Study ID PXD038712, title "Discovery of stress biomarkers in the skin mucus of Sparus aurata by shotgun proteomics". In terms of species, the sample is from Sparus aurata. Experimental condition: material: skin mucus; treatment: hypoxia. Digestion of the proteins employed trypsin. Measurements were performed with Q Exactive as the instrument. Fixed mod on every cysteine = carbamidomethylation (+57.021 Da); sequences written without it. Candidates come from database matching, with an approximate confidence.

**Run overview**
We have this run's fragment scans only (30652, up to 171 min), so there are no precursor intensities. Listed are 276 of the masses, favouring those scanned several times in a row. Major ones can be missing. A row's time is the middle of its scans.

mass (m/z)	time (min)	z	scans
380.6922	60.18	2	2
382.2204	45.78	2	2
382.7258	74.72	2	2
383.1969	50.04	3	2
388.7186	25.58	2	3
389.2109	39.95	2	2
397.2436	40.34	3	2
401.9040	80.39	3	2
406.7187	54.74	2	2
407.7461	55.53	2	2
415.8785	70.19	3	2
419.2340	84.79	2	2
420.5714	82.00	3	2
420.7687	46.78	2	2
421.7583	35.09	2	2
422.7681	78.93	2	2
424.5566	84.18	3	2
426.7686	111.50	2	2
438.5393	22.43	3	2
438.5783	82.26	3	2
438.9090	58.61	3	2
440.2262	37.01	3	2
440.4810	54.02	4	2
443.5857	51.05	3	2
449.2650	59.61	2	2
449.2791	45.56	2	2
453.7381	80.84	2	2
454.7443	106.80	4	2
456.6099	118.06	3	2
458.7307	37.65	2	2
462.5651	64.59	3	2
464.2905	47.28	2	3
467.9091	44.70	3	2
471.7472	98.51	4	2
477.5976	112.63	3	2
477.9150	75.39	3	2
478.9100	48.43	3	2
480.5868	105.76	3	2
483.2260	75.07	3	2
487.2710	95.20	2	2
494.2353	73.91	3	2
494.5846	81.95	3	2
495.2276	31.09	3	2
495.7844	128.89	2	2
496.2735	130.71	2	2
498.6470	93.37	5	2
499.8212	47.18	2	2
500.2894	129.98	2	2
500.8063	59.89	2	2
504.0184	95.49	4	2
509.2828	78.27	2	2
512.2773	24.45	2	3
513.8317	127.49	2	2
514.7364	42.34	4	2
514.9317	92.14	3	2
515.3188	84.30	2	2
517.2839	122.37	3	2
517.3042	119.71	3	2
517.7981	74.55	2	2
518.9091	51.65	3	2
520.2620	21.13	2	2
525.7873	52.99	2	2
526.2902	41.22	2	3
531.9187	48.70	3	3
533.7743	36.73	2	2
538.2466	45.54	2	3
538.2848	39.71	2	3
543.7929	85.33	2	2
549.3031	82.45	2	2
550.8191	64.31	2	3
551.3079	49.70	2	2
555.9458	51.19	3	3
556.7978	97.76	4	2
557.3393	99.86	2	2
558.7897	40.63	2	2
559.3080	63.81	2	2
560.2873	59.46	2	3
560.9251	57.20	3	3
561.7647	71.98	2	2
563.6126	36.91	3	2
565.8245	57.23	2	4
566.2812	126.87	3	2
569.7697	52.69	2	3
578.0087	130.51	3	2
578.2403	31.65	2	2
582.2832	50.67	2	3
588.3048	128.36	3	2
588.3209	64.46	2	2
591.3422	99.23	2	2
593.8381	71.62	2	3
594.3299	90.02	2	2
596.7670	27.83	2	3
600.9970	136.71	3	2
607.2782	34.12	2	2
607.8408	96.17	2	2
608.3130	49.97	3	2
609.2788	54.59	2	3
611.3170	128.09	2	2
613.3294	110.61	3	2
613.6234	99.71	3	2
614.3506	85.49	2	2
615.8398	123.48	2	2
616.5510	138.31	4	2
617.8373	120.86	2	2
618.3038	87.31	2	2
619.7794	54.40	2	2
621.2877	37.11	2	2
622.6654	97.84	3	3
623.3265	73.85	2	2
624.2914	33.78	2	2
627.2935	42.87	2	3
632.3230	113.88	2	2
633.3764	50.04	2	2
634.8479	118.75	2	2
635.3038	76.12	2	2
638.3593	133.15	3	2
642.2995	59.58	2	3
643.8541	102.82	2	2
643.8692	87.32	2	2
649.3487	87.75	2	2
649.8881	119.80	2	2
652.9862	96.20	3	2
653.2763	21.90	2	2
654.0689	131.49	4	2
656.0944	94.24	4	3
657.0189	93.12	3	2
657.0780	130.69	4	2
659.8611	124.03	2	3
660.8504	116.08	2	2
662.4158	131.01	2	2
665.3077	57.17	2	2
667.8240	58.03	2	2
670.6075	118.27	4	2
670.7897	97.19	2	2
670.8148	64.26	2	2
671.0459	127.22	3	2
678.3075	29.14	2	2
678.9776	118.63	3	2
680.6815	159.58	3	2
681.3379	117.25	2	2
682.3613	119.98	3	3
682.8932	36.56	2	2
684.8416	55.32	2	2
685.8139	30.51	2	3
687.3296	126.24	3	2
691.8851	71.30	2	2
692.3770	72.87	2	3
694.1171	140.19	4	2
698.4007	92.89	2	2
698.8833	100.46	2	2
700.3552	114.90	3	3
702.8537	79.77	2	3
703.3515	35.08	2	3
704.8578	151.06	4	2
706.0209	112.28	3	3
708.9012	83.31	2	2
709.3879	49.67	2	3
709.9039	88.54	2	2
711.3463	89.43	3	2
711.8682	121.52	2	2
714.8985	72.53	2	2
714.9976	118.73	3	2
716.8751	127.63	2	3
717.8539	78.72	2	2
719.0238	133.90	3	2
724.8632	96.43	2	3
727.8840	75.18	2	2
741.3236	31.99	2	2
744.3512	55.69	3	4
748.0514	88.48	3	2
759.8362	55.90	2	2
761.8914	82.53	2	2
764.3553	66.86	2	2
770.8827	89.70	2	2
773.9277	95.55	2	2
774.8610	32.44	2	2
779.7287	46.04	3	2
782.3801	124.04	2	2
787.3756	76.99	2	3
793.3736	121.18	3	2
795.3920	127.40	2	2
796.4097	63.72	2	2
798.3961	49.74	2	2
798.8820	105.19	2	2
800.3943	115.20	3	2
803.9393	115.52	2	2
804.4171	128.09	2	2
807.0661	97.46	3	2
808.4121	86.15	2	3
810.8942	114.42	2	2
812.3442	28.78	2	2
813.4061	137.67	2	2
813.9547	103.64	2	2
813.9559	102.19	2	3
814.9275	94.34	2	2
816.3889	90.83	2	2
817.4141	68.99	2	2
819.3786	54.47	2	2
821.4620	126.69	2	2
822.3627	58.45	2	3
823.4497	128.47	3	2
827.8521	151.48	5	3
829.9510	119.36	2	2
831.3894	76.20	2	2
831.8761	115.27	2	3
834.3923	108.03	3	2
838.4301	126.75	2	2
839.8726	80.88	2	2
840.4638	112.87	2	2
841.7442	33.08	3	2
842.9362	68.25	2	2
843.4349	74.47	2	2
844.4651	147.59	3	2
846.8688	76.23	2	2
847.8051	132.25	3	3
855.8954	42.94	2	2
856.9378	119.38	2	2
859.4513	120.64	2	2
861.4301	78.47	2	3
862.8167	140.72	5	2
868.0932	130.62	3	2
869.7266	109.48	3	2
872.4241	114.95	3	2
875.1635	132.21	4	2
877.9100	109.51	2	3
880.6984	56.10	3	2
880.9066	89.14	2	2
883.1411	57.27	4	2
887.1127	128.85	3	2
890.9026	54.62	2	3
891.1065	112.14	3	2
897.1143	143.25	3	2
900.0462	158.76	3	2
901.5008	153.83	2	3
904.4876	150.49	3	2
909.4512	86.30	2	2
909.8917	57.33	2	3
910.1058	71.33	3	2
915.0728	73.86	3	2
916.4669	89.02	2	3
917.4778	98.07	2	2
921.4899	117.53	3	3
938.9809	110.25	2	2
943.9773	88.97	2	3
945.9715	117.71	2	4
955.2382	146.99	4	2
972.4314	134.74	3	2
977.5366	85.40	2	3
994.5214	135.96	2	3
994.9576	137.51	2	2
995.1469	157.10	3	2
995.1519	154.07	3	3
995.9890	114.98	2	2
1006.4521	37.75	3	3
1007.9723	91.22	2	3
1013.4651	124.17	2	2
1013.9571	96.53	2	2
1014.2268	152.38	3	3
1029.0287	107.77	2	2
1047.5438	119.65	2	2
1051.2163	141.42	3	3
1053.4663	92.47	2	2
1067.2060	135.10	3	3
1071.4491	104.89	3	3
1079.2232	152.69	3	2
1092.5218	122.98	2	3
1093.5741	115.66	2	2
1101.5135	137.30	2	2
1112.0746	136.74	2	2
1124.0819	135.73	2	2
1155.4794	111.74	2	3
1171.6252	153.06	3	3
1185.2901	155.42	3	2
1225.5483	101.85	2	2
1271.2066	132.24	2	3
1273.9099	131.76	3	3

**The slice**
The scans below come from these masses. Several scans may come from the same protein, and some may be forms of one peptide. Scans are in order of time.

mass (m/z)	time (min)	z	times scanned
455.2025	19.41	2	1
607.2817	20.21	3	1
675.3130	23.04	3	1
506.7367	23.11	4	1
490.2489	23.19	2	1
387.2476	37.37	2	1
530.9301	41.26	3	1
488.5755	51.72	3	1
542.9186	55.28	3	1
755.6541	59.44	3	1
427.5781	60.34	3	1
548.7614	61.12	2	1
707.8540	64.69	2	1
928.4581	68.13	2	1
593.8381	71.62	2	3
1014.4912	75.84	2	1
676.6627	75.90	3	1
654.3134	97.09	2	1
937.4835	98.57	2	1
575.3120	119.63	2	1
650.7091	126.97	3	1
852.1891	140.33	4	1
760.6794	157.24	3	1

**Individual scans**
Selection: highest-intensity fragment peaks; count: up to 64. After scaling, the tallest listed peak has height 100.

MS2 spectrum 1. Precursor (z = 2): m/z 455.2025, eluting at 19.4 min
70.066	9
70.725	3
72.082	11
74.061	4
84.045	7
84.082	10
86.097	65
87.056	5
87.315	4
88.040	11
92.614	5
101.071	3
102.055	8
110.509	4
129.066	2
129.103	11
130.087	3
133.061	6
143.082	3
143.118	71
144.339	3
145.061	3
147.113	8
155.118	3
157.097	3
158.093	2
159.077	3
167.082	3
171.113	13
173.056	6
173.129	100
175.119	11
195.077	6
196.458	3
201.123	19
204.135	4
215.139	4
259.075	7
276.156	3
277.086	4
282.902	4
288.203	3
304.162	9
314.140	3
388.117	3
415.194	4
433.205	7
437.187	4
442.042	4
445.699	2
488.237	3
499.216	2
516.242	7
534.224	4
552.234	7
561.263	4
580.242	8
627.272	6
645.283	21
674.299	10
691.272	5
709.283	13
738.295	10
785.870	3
First choice: SLEM(+15.99)EER - very high, 99%
From: von Willebrand factor A domain containing 5A (LOC115566844, A0A671W9F6)
Labelled peaks:
  173.129 a2
  86.097 imm L/I
  645.283 y5-CH4SO
  201.123 b2
  709.283 y5
  175.119 y1
  304.162 y2
  102.055 imm E
  580.242 y4
  84.045 imm E-H2O
  433.205 y3
  259.075 int. EM(+15.99)-H2O
  516.242 y4-CH4SO
  691.272 y5-H2O
  277.086 int. EM(+15.99)
  415.194 y3-H2O
  158.093 y1-NH3

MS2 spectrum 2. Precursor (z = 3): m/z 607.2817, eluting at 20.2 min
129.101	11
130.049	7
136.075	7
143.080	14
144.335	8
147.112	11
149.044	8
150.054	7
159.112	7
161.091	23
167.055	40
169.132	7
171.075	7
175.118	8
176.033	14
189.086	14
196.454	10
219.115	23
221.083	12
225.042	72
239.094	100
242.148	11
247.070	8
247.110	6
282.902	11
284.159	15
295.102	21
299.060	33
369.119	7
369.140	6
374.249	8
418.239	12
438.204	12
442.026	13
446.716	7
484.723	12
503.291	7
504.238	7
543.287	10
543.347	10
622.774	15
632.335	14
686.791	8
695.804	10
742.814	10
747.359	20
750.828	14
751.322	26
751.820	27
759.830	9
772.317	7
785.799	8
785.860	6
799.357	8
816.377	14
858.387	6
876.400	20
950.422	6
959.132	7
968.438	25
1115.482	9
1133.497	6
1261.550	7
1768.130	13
First choice: STLQEQQEEDEEARK - very high, 99%
From: Myosin heavy chain 10 (MYH10, A0A671UJA6)
Labelled peaks:
  751.820 y12-NH3++ 13C
  751.322 y12-NH3++
  161.091 a2
  747.359 y6
  876.400 y7
  284.159 b3-H2O
  622.774 y10-NH3++
  189.086 b2
  632.335 y5
  816.377 y13++
  750.828 y12-H2O++
  129.101 y1-H2O
  147.112 y1
  695.804 y11++
  759.830 y12++
  1115.482 y9-H2O
  686.791 y11-H2O++
  374.249 y3
  171.075 b2-H2O
  503.291 y4
  1261.550 y10
  1133.497 y9
  858.387 y7-H2O

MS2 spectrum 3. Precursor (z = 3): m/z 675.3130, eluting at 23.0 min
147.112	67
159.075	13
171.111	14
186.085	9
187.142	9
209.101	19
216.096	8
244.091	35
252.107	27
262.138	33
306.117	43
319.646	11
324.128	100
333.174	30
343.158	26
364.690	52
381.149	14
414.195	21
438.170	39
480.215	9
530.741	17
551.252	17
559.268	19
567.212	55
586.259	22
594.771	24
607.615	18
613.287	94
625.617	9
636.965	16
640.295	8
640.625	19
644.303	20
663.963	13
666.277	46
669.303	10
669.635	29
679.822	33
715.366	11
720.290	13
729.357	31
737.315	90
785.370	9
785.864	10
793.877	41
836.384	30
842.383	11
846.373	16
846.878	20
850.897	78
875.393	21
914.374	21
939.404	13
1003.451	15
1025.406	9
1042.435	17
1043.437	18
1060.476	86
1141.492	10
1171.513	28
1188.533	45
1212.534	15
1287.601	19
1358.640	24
First choice: DAHNEVAVQGQCRPEADK - very high, 99%
From: Ubiquitin carboxyl-terminal hydrolase (UCHL1, A0A671YXK2)
Labelled peaks:
  324.128 b3
  613.287 y16+++
  737.315 b7
  1060.476 y9
  850.897 y15++
  147.112 y1
  567.212 b5
  666.277 b6
  1188.533 y10
  306.117 b3-H2O
  793.877 y14++
  438.170 b4
  244.091 int. NE
  679.822 y12++
  262.138 y2
  729.357 y13++
  836.384 b8
  333.174 y3
  669.635 parent-NH3+++
  1171.513 y10-NH3
  252.107 int. HN
  343.158 int. NEV
  1358.640 y12
  594.771 y10++
  586.259 y10-NH3++
  414.195 int. NEVA
  875.393 y7
  846.878 b15++ 13C
  644.303 y11++
  1287.601 y11
  209.101 int. AH
  559.268 y5
  530.741 y9++
  636.965 y17+++
  846.373 b15++
  1003.451 y8
  381.149 int. HNE
  171.111 int. VA
  939.404 b17++
  159.075 a2
  720.290 b7-NH3
  715.366 y6
  842.383 y15-NH3++
  669.303 parent-H2O+++
  785.864 y14-NH3++ 13C
  480.215 int. HNEV
  186.085 int. QG
  785.370 y14-NH3++
  216.096 int. NE-CO

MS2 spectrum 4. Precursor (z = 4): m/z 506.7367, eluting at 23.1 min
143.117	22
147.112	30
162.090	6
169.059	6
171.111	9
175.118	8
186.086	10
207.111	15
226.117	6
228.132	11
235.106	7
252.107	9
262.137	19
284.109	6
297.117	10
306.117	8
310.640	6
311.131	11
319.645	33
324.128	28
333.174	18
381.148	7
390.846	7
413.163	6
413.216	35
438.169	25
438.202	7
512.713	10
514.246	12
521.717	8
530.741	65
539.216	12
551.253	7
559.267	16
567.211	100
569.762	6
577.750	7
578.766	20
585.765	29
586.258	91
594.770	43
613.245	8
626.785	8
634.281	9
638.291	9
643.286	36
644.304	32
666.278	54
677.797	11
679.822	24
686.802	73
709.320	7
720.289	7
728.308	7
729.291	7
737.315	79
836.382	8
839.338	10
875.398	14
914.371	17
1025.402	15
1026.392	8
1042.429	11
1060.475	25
Same neutral mass as scan 3, at another charge and at about the same time. Shared peaks include that scan's y3, y5, y7, y9, y9++, y10++, y11++ and y12++.
First choice: DAHNEVAVQGQCRPEADK - very high, 99%
From: Ubiquitin carboxyl-terminal hydrolase (UCHL1, A0A671YXK2)
Labelled peaks:
  567.211 b5
  586.258 y10-NH3++
  737.315 b7
  530.741 y9++
  666.278 b6
  594.770 y10++
  644.304 y11++
  147.112 y1
  585.765 y10-H2O++
  324.128 b3
  438.169 b4
  1060.475 y9
  679.822 y12++
  143.117 int. VA-CO
  262.137 y2
  333.174 y3
  559.267 y5
  875.398 y7
  539.216 a5
  228.132 int. VQ
  186.086 int. QG
  252.107 int. HN
  171.111 int. VA
  306.117 b3-H2O
  836.382 b8
  381.148 int. HNE
  438.202 y7++
  720.289 b7-NH3
  709.320 a7
  169.059 b2-H2O
  284.109 b5++
  413.163 int. PEAD

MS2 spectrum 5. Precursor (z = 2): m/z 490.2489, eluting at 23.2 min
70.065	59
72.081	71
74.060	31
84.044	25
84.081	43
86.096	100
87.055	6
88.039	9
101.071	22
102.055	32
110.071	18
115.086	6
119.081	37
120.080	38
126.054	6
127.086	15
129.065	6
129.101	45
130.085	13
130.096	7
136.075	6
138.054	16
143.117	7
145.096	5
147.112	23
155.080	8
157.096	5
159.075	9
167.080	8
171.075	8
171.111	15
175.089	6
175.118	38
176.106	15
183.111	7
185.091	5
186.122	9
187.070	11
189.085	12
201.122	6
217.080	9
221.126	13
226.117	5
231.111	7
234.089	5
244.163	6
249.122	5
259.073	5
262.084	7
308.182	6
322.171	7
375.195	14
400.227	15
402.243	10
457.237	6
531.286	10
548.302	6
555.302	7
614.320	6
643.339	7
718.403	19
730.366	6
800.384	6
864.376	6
First choice: TCGLTNSVK - high, 90%
From: GDP-mannose 4,6 dehydratase (GMDS, A0A671VVN5)
Labelled peaks:
  86.096 imm L/I
  72.081 imm V
  129.101 y1-H2O
  84.081 imm K-NH3
  74.060 a1
  147.112 y1
  718.403 y7
  130.085 y1-NH3
  531.286 y5-NH3
  262.084 b2
  548.302 y5
  87.055 imm N
  234.089 a2

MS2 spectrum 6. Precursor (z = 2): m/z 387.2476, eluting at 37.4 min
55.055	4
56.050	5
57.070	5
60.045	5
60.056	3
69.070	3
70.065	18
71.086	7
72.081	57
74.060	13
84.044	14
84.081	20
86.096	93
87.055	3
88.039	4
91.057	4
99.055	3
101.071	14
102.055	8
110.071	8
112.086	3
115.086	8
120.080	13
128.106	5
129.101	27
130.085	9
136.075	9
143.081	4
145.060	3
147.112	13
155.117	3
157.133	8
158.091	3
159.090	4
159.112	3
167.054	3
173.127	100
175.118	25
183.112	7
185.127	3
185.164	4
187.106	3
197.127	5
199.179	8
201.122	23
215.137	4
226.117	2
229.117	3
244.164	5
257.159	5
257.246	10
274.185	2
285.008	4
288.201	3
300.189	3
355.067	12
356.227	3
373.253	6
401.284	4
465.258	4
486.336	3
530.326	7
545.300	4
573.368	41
First choice: TVSIVVR - very high, 99%
From: T-complex protein 1 subunit delta (CCT4, A0A671TEU4)
Labelled peaks:
  173.127 a2
  86.096 imm L/I
  72.081 imm V
  573.368 y5
  175.118 y1
  201.122 b2
  74.060 a1
  183.112 b2-H2O
  373.253 y3
  257.159 y2-NH3
  60.045 imm S
  112.086 imm R-NH3
  300.189 int. VSI
  486.336 y4
  158.091 y1-NH3
  159.112 int. VS-CO
  356.227 y3-NH3
  187.106 int. VS
  274.185 y2

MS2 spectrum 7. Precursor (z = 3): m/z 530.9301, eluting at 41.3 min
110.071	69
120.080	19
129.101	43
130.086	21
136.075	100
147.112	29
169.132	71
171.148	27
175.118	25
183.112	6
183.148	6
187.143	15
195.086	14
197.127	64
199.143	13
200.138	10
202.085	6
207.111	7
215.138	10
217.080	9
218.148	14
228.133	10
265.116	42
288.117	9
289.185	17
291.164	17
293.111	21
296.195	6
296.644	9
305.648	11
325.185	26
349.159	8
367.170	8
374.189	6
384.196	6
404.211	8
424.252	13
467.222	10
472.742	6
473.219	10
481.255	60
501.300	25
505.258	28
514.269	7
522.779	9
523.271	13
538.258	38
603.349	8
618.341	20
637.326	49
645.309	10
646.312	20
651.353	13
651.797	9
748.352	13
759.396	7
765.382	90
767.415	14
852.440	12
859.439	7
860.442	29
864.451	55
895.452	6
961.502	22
First choice: HGATKDESFITDAAK - very high, 99%
From: Ubiquitin carboxyl-terminal hydrolase (UCHL1, A0A671YXK2)
Labelled peaks:
  110.071 imm H
  129.101 y1-H2O
  147.112 y1
  505.258 y5
  130.086 y1-NH3
  618.341 y6
  120.080 imm F
  289.185 y3
  195.086 b2
  218.148 y2
  852.440 y8
  305.648 b6++
  200.138 y2-H2O
  288.117 int. TDA
  296.644 b6-H2O++
  651.797 b12++
  367.170 b4
  404.211 y4
  349.159 b4-H2O

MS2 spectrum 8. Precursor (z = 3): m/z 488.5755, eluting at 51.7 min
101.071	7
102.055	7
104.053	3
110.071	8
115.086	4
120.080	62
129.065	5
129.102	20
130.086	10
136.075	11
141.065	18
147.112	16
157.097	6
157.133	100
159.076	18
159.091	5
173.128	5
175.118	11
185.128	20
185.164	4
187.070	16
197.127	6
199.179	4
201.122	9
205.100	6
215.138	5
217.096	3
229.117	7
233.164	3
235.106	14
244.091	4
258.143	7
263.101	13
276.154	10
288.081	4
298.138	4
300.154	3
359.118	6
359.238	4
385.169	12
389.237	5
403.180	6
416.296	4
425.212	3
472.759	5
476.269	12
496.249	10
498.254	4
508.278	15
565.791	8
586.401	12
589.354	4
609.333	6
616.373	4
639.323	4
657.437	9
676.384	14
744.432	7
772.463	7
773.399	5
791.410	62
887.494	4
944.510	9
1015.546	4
First choice: ADFDAGDDAVALRK - very high, 99%
From: Annexin (ANXA3, A0A671XHX9)
Labelled peaks:
  120.080 imm F
  129.102 y1-H2O
  159.076 a2
  187.070 b2
  147.112 y1
  508.278 y10++
  586.401 y5
  130.086 y1-NH3
  944.510 y9
  657.437 y6
  565.791 y11++
  772.463 y7
  359.118 int. DAGD
  472.759 y9++
  1015.546 y10
  244.091 int. DAG
  416.296 y3
  887.494 y8
  288.081 int. GDD
  639.323 y12++

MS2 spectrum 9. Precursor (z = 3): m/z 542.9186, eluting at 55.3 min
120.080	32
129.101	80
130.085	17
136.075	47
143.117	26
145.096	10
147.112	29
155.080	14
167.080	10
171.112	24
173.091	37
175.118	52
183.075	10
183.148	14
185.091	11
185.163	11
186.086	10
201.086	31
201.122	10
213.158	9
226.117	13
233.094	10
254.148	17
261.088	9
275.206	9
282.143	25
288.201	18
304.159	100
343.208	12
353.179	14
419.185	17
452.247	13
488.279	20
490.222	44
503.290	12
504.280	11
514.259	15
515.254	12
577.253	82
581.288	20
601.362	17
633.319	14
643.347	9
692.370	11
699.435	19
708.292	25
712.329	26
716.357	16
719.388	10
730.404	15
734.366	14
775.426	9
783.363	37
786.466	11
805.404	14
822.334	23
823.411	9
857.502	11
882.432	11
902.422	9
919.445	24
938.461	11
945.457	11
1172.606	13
First choice: KFLDETANMSADER - very high, 99%
From: Ubiquitin carboxyl-terminal hydrolase (UCHL1, A0A671YXK2)
Labelled peaks:
  304.159 y2
  577.253 y5
  175.118 y1
  490.222 y4
  120.080 imm F
  708.292 y6
  919.445 b8
  822.334 y7
  419.185 y3
  716.357 b6-H2O
  805.404 b7
  734.366 b6
  633.319 b5
  504.280 b4
  902.422 b8-NH3
Looks chimeric with: EAVAMESFAK, 2+, precursor 541.76. Ions: y1 147.112, b2 201.086, y4 452.247, y5 581.288, y6 712.329, y7 783.363, y8 882.432

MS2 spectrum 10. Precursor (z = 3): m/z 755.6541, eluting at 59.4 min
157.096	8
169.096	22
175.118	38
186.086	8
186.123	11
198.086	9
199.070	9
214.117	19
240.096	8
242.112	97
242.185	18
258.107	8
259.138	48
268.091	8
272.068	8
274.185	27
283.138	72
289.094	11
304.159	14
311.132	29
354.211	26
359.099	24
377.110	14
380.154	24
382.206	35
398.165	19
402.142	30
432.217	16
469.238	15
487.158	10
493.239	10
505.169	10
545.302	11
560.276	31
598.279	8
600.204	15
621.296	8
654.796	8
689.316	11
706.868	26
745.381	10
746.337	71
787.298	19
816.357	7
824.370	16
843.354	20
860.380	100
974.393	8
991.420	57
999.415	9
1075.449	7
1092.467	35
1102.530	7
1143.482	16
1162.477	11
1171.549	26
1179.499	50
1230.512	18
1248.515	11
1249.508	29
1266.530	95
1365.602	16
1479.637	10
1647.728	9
First choice: (+42.01)-AQCSEPANVSSTMNGEQQER - very high, 99%
From: GDP-mannose 4,6 dehydratase (GMDS, A0A671VVN5)
Labelled peaks:
  860.380 y7
  242.112 b2
  1266.530 y11
  283.138 int. PAN
  746.337 y6
  991.420 y8
  1179.499 y10
  175.118 y1
  1092.467 y9
  382.206 int. PANV
  560.276 y4
  402.142 b3
  1249.508 y11-NH3
  359.099 int. CSE-H2O
  169.096 int. PA
  843.354 y7-NH3
  214.117 a2
  1365.602 y12
  432.217 y3
  824.370 y15++
  600.204 b5-H2O
  469.238 int. PANVS
  304.159 y2
  377.110 int. CSE
  689.316 y5
  1162.477 y10-NH3
  1248.515 y11-H2O
  289.094 int. QC
  1479.637 y13
  505.169 int. QCSE
  999.415 b9
  1647.728 y15
  974.393 y8-NH3
  186.086 int. AN
  240.096 int. EQ-H2O
  258.107 int. EQ
  1075.449 y9-NH3

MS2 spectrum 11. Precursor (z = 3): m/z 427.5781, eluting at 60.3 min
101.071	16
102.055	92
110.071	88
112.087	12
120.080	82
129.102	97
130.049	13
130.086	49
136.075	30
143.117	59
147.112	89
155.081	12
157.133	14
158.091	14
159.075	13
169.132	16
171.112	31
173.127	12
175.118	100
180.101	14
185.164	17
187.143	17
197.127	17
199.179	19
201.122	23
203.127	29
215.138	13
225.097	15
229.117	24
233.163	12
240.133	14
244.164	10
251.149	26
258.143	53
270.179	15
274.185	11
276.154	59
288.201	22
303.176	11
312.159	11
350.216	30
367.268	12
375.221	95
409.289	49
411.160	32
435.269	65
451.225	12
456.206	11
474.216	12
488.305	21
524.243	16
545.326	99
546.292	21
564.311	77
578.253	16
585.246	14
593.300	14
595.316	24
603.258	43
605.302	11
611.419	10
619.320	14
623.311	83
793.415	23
First choice: VLHSGELGIVEK - very high, 99%
From: 3'(2'),5'-bisphosphate nucleotidase 1 (BPNT1, A0A671XM87)
Labelled peaks:
  545.326 y5
  129.102 y1-H2O
  375.221 y3
  102.055 imm E
  147.112 y1
  110.071 imm H
  623.311 b6
  276.154 y2
  258.143 y2-H2O
  130.086 y1-NH3
  411.160 int. HSGE
  350.216 b3
  595.316 a6
  793.415 b8
  488.305 y4
  185.164 a2
  270.179 int. GIV
  605.302 b6-H2O
  312.159 b6++

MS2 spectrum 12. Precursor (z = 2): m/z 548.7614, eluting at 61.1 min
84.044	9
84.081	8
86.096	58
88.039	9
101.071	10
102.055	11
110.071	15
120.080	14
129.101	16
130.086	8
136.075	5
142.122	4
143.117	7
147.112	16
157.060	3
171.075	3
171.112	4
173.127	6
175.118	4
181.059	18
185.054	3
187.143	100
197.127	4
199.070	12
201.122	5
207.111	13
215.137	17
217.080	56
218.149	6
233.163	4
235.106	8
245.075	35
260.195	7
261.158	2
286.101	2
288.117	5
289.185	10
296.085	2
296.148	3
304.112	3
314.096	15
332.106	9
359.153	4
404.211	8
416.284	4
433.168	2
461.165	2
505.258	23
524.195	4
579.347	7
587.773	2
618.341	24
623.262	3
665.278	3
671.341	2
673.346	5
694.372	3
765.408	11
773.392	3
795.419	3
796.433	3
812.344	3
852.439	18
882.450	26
Against scan 7, the neutral mass is about 494.26 Da lighter. The peaks in common include that scan's y1, y2, y3, y4, y5, y6 and y8.
First choice: DESFITDAAK - very high, 99%
From: Ubiquitin carboxyl-terminal hydrolase (UCHL1, A0A671YXK2)
Labelled peaks:
  86.096 imm L/I
  217.080 a2
  245.075 b2
  618.341 y6
  505.258 y5
  852.439 y8
  129.101 y1-H2O
  147.112 y1
  314.096 b3-H2O
  120.080 imm F
  207.111 int. SF-CO
  765.408 y7
  102.055 imm E
  289.185 y3
  88.039 a1
  84.044 imm E-H2O
  332.106 b3
  84.081 imm K-NH3
  130.086 y1-NH3
  404.211 y4
  235.106 int. SF
  218.149 y2
  201.122 y2-NH3
  288.117 int. TDA
  359.153 int. TDAA
  233.163 int. FI-CO
  304.112 a3
  461.165 b4-H2O
  261.158 int. FI
Looks chimeric with: TISTDYGVLK, 2+, precursor 548.80. Ions: b2 215.137, y2 260.195, y4 416.284, y5 579.347, y6 694.372, y7 795.419, y8 882.450

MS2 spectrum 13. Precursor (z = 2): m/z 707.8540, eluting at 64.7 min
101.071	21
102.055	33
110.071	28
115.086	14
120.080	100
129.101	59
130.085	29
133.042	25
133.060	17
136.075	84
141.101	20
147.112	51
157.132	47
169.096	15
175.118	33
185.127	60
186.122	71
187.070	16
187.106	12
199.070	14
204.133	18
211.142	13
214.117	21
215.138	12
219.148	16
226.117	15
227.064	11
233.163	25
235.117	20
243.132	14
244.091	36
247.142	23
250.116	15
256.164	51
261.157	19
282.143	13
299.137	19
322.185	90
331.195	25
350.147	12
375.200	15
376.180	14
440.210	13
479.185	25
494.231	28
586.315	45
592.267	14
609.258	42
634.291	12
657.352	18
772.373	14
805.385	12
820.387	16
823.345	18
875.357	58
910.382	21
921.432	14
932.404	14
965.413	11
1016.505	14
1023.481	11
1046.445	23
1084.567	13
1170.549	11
First choice: ALALNCDAPLNDK - very high, 99%
From: E3 ubiquitin-protein ligase UHRF (UHRF2, A0A671YCG4)
Labelled peaks:
  185.127 b2
  129.101 y1-H2O
  256.164 b3
  147.112 y1
  157.132 a2
  586.315 y5
  130.085 y1-NH3
  133.042 imm C(cam)
  1046.445 y9
  657.352 y6
  932.404 y8
  772.373 y7
  376.180 y3
  440.210 int. PLND
Looks chimeric with: NVPHEDICEDSDVDGDFR, 3+, precursor 706.96. Ions: y1 175.118, b2 214.117, y2 322.185, y4 494.231, y5 609.258, y8 910.382, b8 965.413

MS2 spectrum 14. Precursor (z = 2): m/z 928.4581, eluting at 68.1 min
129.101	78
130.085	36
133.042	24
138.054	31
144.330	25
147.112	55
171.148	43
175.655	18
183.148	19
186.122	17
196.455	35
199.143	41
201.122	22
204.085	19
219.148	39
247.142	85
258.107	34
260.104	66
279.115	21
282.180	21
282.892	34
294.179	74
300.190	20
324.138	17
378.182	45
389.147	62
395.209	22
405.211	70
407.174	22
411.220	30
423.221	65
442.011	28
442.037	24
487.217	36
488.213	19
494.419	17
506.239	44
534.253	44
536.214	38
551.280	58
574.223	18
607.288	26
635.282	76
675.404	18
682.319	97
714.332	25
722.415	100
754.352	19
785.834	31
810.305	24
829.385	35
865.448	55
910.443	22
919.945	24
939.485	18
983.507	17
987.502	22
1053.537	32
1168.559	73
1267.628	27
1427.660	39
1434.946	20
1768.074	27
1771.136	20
First choice: VVTECVDAMEPHEVIK - high, 90%
From: 3'(2'),5'-bisphosphate nucleotidase 1 (BPNT1, A0A671XM87)
Labelled peaks:
  722.415 y6
  129.101 y1-H2O
  1168.559 y10
  389.147 int. ECV
  147.112 y1
  171.148 a2
  199.143 b2
  1427.660 y12
  130.085 y1-NH3
  1053.537 y9
  411.220 b4-H2O
  1267.628 y11
  714.332 y12++
  133.042 imm C(cam)
  282.180 b3-H2O
  300.190 b3

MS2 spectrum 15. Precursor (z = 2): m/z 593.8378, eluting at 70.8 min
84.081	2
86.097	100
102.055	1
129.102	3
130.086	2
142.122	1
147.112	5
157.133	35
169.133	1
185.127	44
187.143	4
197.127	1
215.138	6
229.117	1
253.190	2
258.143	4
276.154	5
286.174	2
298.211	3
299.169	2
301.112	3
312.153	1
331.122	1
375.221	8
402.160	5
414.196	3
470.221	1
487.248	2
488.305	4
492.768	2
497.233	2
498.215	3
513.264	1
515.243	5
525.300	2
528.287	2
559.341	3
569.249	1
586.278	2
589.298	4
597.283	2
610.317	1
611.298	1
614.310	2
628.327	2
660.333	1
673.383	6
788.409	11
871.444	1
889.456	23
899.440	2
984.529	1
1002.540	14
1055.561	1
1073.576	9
First choice: IALTDNALVEK - very high, 99%
From: Large ribosomal subunit protein uL30 (RPL7, A0A671XS97)
Labelled peaks:
  86.097 imm L/I
  185.127 b2
  157.133 a2
  889.456 y8
  1002.540 y9
  788.409 y7
  1073.576 y10
  375.221 y3
  215.138 int. LT
  673.383 y6
  147.112 y1
  276.154 y2
  402.160 int. TDNA
  488.305 y4
  187.143 int. LT-CO
  258.143 y2-H2O
  129.102 y1-H2O
  414.196 int. DNAL
  298.211 b3
  301.112 int. DNA
  559.341 y5
  130.086 y1-NH3
  84.081 imm K-NH3
  299.169 int. NAL
  528.287 y10-H2O++
  492.768 y9-H2O++
  286.174 int. ALT
  628.327 b6
  984.529 y9-H2O
  611.298 b6-NH3
  229.117 int. VE
  331.122 int. TDN
  197.127 int. LT-H2O
  102.055 imm E
  1055.561 y10-H2O
  871.444 y8-H2O
  610.317 b6-H2O

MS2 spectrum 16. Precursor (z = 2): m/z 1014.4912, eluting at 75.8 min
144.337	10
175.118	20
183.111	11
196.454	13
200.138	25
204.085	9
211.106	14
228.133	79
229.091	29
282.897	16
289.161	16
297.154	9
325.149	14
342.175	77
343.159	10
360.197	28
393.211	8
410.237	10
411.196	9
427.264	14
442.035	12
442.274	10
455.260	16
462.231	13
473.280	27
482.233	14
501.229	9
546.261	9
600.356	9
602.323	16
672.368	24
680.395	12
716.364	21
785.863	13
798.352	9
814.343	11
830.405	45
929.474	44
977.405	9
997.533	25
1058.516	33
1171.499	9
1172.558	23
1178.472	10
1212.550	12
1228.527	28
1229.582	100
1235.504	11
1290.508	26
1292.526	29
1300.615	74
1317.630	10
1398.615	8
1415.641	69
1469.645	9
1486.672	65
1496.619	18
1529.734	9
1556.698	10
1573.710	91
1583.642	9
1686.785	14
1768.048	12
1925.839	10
First choice: INNLSADAGNEVNNELANR - very high, 99%
From: Family with sequence similarity 49 member Ba (LOC115572486, A0A671USI8)
Labelled peaks:
  1229.582 y11
  1573.710 y15
  228.133 b2
  342.175 b3
  1300.615 y12
  1415.641 y13
  1486.672 y14
  830.405 y7
  929.474 y8
  1058.516 y9
  229.091 int. NN
  360.197 y3
  473.280 y4
  200.138 a2
  1172.558 y10
  716.364 y6
  175.118 y1
  455.260 b4
  602.323 y5
  289.161 y2
  325.149 b3-NH3
  427.264 a4
  1686.785 y16
  211.106 b2-NH3
  1212.550 y11-NH3
  343.159 int. NEV
  1469.645 y14-NH3
  1398.615 y13-NH3

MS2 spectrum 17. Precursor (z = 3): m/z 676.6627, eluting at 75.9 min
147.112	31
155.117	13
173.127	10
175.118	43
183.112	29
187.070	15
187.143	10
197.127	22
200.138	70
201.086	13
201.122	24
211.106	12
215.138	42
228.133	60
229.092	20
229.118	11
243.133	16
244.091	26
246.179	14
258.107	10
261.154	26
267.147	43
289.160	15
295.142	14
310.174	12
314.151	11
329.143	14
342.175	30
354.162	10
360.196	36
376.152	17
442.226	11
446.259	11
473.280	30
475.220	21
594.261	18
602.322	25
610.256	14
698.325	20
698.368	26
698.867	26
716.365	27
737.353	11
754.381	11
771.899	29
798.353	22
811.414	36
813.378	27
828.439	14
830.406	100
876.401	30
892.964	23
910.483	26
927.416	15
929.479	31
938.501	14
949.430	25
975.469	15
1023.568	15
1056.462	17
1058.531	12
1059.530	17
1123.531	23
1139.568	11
Same neutral mass as scan 16, in a different charge state and at about the same time. Shared peaks include that scan's y1, y2, y3, y4, y5, y6, y7 and y8.
First choice: INNLSADAGNEVNNELANR - very high, 99%
From: Family with sequence similarity 49 member Ba (LOC115572486, A0A671USI8)
Labelled peaks:
  830.406 y7
  200.138 a2
  228.133 b2
  175.118 y1
  360.196 y3
  929.479 y8
  342.175 b3
  473.280 y4
  813.378 y7-NH3
  716.365 y6
  244.091 int. DAG
  949.430 y18-NH3++
  602.322 y5
  289.160 y2
  211.106 b2-NH3
  258.107 int. ADA

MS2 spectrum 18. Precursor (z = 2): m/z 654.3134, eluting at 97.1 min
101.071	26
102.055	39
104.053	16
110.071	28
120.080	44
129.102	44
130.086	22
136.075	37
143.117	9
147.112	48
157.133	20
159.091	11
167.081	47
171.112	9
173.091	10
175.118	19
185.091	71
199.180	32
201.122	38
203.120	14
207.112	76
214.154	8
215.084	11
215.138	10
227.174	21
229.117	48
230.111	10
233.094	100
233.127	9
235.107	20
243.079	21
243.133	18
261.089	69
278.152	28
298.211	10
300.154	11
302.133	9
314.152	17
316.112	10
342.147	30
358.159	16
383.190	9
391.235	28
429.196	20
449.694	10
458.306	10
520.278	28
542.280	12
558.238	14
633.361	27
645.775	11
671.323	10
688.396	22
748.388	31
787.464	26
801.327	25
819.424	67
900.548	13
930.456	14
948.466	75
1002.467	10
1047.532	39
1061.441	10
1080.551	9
First choice: EMVEADIELMK - very high, 99%
From: GDP-mannose 4,6 dehydratase (GMDS, A0A671VVN5)
Labelled peaks:
  233.094 a2
  948.466 y8
  261.089 b2
  819.424 y7
  229.117 int. VE
  147.112 y1
  129.102 y1-H2O
  102.055 a1
  1047.532 y9
  201.122 int. VE-CO
  748.388 y6
  342.147 b3-H2O
  278.152 y2
  520.278 y4
  391.235 y3
  633.361 y5
  130.086 y1-NH3
  243.079 b2-H2O
  429.196 int. EADI
  243.133 int. IE
  358.159 int. DIE
  104.053 imm M
  930.456 y8-H2O
  300.154 int. VEA
  316.112 int. EAD
  215.138 int. IE-CO

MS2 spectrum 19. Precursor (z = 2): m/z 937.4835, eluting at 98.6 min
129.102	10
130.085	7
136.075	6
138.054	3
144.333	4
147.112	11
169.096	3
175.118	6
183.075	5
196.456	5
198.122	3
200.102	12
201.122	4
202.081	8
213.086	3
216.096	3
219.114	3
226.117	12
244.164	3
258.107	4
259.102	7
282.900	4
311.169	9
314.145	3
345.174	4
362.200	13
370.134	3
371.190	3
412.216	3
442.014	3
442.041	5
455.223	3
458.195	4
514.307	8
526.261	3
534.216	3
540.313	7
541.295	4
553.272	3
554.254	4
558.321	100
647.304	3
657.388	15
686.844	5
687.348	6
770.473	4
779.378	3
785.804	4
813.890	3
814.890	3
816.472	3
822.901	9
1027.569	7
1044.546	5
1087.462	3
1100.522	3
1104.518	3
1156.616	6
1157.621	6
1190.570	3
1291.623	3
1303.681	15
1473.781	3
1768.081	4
First choice: AQNSGLFEQEIVPVNTK - very high, 99%
From: Acetyl-CoA acyltransferase 1 (ACAA1, A0A671VMM4)
Labelled peaks:
  558.321 y5
  657.388 y6
  1303.681 y11
  362.200 y3
  200.102 b2
  147.112 y1
  129.102 y1-H2O
  311.169 int. PVN
  202.081 int. NS
  1027.569 y9
  130.085 y1-NH3
  540.313 y5-H2O
  259.102 int. NSG
  1157.621 y10 13C
  1156.616 y10
  183.075 b2-NH3
  770.473 y7
  258.107 int. EQ
  554.254 b6-NH3
  345.174 y3-NH3
  541.295 y5-NH3
  458.195 b5
  1473.781 y13
  314.145 b3
  412.216 int. PVNT
  216.096 int. NT
  553.272 b6-H2O
  534.216 int. FEQE
  371.190 int. QEI
  1087.462 b10-NH3

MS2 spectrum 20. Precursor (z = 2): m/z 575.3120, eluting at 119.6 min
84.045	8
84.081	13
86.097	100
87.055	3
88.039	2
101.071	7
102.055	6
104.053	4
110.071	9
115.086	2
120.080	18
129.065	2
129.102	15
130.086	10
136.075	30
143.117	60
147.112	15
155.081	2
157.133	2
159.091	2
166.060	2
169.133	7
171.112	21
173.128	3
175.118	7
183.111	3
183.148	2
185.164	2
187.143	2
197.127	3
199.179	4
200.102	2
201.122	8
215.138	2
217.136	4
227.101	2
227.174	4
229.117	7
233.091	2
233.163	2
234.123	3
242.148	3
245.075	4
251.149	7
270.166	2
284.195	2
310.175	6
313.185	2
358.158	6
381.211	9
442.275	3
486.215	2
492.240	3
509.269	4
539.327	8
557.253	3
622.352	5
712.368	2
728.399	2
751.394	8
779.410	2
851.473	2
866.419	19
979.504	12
First choice: GILDELQAYK - very high, 99%
From: a variant or close relative of Family with sequence similarity 49 member Ba (LOC115572486, A0A671USI8)
Labelled peaks:
  86.097 imm L/I
  143.117 a2
  136.075 imm Y
  171.112 b2
  866.419 y7
  147.112 y1
  129.102 y1-H2O
  84.081 imm K-NH3
  979.504 y8
  130.086 y1-NH3
  381.211 y3
  84.045 imm E-H2O
  201.122 int. LD-CO
  751.394 y6
  229.117 int. LD
  101.071 imm Q
  358.158 int. LDE
  102.055 imm E
  310.175 y2
  622.352 y5
  245.075 int. DE
  199.179 int. IL-CO
  509.269 y4
  227.174 int. IL
  242.148 int. LQ
  492.240 y4-NH3
  200.102 int. QA
  313.185 int. LQA
  486.215 int. DELQ
  284.195 b3
  88.039 imm D

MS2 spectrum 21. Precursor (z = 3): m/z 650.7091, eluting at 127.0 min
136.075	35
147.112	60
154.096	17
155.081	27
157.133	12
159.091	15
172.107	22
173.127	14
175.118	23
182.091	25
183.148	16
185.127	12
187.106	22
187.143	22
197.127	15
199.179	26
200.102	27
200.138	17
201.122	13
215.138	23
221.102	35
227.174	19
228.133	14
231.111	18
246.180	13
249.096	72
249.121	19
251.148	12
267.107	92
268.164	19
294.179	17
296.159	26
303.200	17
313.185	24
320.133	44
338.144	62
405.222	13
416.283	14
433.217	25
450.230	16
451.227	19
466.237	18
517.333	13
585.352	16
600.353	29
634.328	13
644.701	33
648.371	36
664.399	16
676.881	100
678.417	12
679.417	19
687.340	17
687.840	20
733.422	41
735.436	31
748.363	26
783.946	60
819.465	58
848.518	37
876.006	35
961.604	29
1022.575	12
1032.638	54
First choice: QALATIGPISVAIDATRPR - high, 90%
From: Cystein proteinase inhibitor protein salarin (CTSS, A0A671VG63)
Labelled peaks:
  676.881 y13++
  783.946 y15++
  819.465 y16++
  733.422 y14++
  648.371 y12++
  876.006 y17++
  644.701 parent-H2O+++
  600.353 y5
  200.102 b2
  296.159 b3-NH3
  182.091 b2-H2O
  313.185 b3
  175.118 y1
  172.107 a2
  268.164 int. IGP

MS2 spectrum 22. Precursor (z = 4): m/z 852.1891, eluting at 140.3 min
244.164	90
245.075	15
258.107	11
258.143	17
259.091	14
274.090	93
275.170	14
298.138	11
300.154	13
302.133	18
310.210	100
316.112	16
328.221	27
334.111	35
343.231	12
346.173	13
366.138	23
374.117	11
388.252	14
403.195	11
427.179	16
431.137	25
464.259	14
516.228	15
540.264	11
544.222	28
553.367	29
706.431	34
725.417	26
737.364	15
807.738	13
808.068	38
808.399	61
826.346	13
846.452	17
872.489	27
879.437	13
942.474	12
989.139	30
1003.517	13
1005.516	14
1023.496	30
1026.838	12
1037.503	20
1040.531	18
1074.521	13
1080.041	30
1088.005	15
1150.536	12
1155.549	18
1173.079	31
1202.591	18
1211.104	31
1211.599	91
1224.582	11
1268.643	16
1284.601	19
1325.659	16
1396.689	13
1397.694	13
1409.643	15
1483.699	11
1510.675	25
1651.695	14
First choice: ITIIGEEDLPAEEIKEDLIEN(+0.98)GHSEEILQK - high, 90%
From: 3'(2'),5'-bisphosphate nucleotidase 1 (BPNT1, A0A671XM87)
Labelled peaks:
  310.210 b3-H2O
  1211.599 y21++
  808.399 y21+++ 13C
  808.068 y21+++
  989.139 y26+++
  1023.496 y9-NH3
  328.221 b3
  431.137 int. GEED
  1284.601 y11
  1040.531 y9
  1202.591 y21-H2O++
  1155.549 y10
  258.143 y2-NH3
  846.452 y7
  427.179 int. PAEE
  1325.659 y23++
  316.112 int. GEE
  388.252 y3
  275.170 y2
  1397.694 y12
  300.154 int. IGE
  1026.838 y27+++
  298.138 int. PAE
  540.264 int. PAEEI
  374.117 int. EED

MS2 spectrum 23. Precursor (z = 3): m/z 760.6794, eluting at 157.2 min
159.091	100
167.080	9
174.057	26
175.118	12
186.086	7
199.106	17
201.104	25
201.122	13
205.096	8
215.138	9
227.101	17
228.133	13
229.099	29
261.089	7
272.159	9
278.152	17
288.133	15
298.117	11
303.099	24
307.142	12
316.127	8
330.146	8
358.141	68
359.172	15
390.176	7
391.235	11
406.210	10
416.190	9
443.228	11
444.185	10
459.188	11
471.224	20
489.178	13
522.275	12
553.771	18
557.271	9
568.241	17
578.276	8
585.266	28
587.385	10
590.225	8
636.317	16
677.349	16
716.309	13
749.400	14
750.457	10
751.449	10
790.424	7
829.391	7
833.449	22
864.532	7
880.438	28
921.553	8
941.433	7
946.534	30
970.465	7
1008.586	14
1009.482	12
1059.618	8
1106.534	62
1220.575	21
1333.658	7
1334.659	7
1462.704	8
First choice: (+42.01)-MEWTPMEINPEMLNMLMK - very high, 99%
From: Ubiquitin carboxyl-terminal hydrolase (UCHL1, A0A671YXK2)
Labelled peaks:
  159.091 imm W
  358.141 int. PME
  1106.534 y9
  880.438 y7
  585.266 int. PMEIN
  174.057 b1
  303.099 b2
  1220.575 y10
  471.224 int. PMEI
  553.771 y9++
  278.152 y2
  636.317 y5
  359.172 int. MLN
  749.400 y6
  489.178 b3
  716.309 int. PEMLNM
  522.275 y4
  1009.482 y8
  459.188 int. TPME
  391.235 y3
  330.146 int. TPM
  1462.704 y12
  590.225 b4
  1334.659 y11 13C
  1333.658 y11

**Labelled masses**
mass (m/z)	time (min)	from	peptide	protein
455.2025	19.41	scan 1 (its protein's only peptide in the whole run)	SLEM(+15.99)EER	von Willebrand factor A domain containing 5A (A0A671W9F6) (rests on one peptide)
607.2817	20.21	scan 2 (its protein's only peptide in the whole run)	STLQEQQEEDEEARK	MYH10 (rests on one peptide)
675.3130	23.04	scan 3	DAHNEVAVQGQCRPEADK	UCHL1
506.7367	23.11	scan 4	DAHNEVAVQGQCRPEADK	UCHL1
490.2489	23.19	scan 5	TCGLTNSVK	GMDS
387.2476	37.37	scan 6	TVSIVVR	CCT4
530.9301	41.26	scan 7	HGATKDESFITDAAK	UCHL1
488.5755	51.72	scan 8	ADFDAGDDAVALRK	ANXA3
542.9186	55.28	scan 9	KFLDETANMSADER	UCHL1
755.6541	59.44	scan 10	(+42.01)-AQCSEPANVSSTMNGEQQER	GMDS
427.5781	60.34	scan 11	VLHSGELGIVEK	BPNT1
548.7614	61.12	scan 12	DESFITDAAK	UCHL1
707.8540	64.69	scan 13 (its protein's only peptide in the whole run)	ALALNCDAPLNDK	UHRF2 (rests on one peptide)
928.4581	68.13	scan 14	VVTECVDAMEPHEVIK	BPNT1
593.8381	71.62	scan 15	IALTDNALVEK	RPL7
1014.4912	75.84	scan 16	INNLSADAGNEVNNELANR	Family with sequence similarity 49 member Ba (A0A671USI8)
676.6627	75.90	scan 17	INNLSADAGNEVNNELANR	Family with sequence similarity 49 member Ba (A0A671USI8)
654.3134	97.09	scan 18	EMVEADIELMK	GMDS
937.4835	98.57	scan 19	AQNSGLFEQEIVPVNTK	ACAA1
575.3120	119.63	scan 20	GILDELQAYK	a variant or close relative of Family with sequence similarity 49 member Ba (A0A671USI8)
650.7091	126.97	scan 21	QALATIGPISVAIDATRPR	CTSS
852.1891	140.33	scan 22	ITIIGEEDLPAEEIKEDLIEN(+0.98)GHSEEILQK	BPNT1
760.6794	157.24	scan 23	(+42.01)-MEWTPMEINPEMLNMLMK	UCHL1

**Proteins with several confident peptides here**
- Scans 3, 4, 7, 9, 12 and 23: 5 peptides of Ubiquitin carboxyl-terminal hydrolase (UCHL1, A0A671YXK2). These scans cover residues 1-18, 113-126, 138-155 and 183-197 of its 220 residues.
- Scans 5, 10 and 18: 3 peptides of GDP-mannose 4,6 dehydratase (GMDS, A0A671VVN5). These scans cover residues 2-21, 139-147 and 355-365 of its 370 residues.
- Scans 11, 14 and 22: 3 peptides of 3'(2'),5'-bisphosphate nucleotidase 1 (BPNT1, A0A671XM87). These scans cover residues 29-40, 69-98 and 230-245 of its 337 residues.
- Scans 16, 17 and 20: 2 peptides of Family with sequence similarity 49 member Ba (LOC115572486, A0A671USI8) or of its close relatives.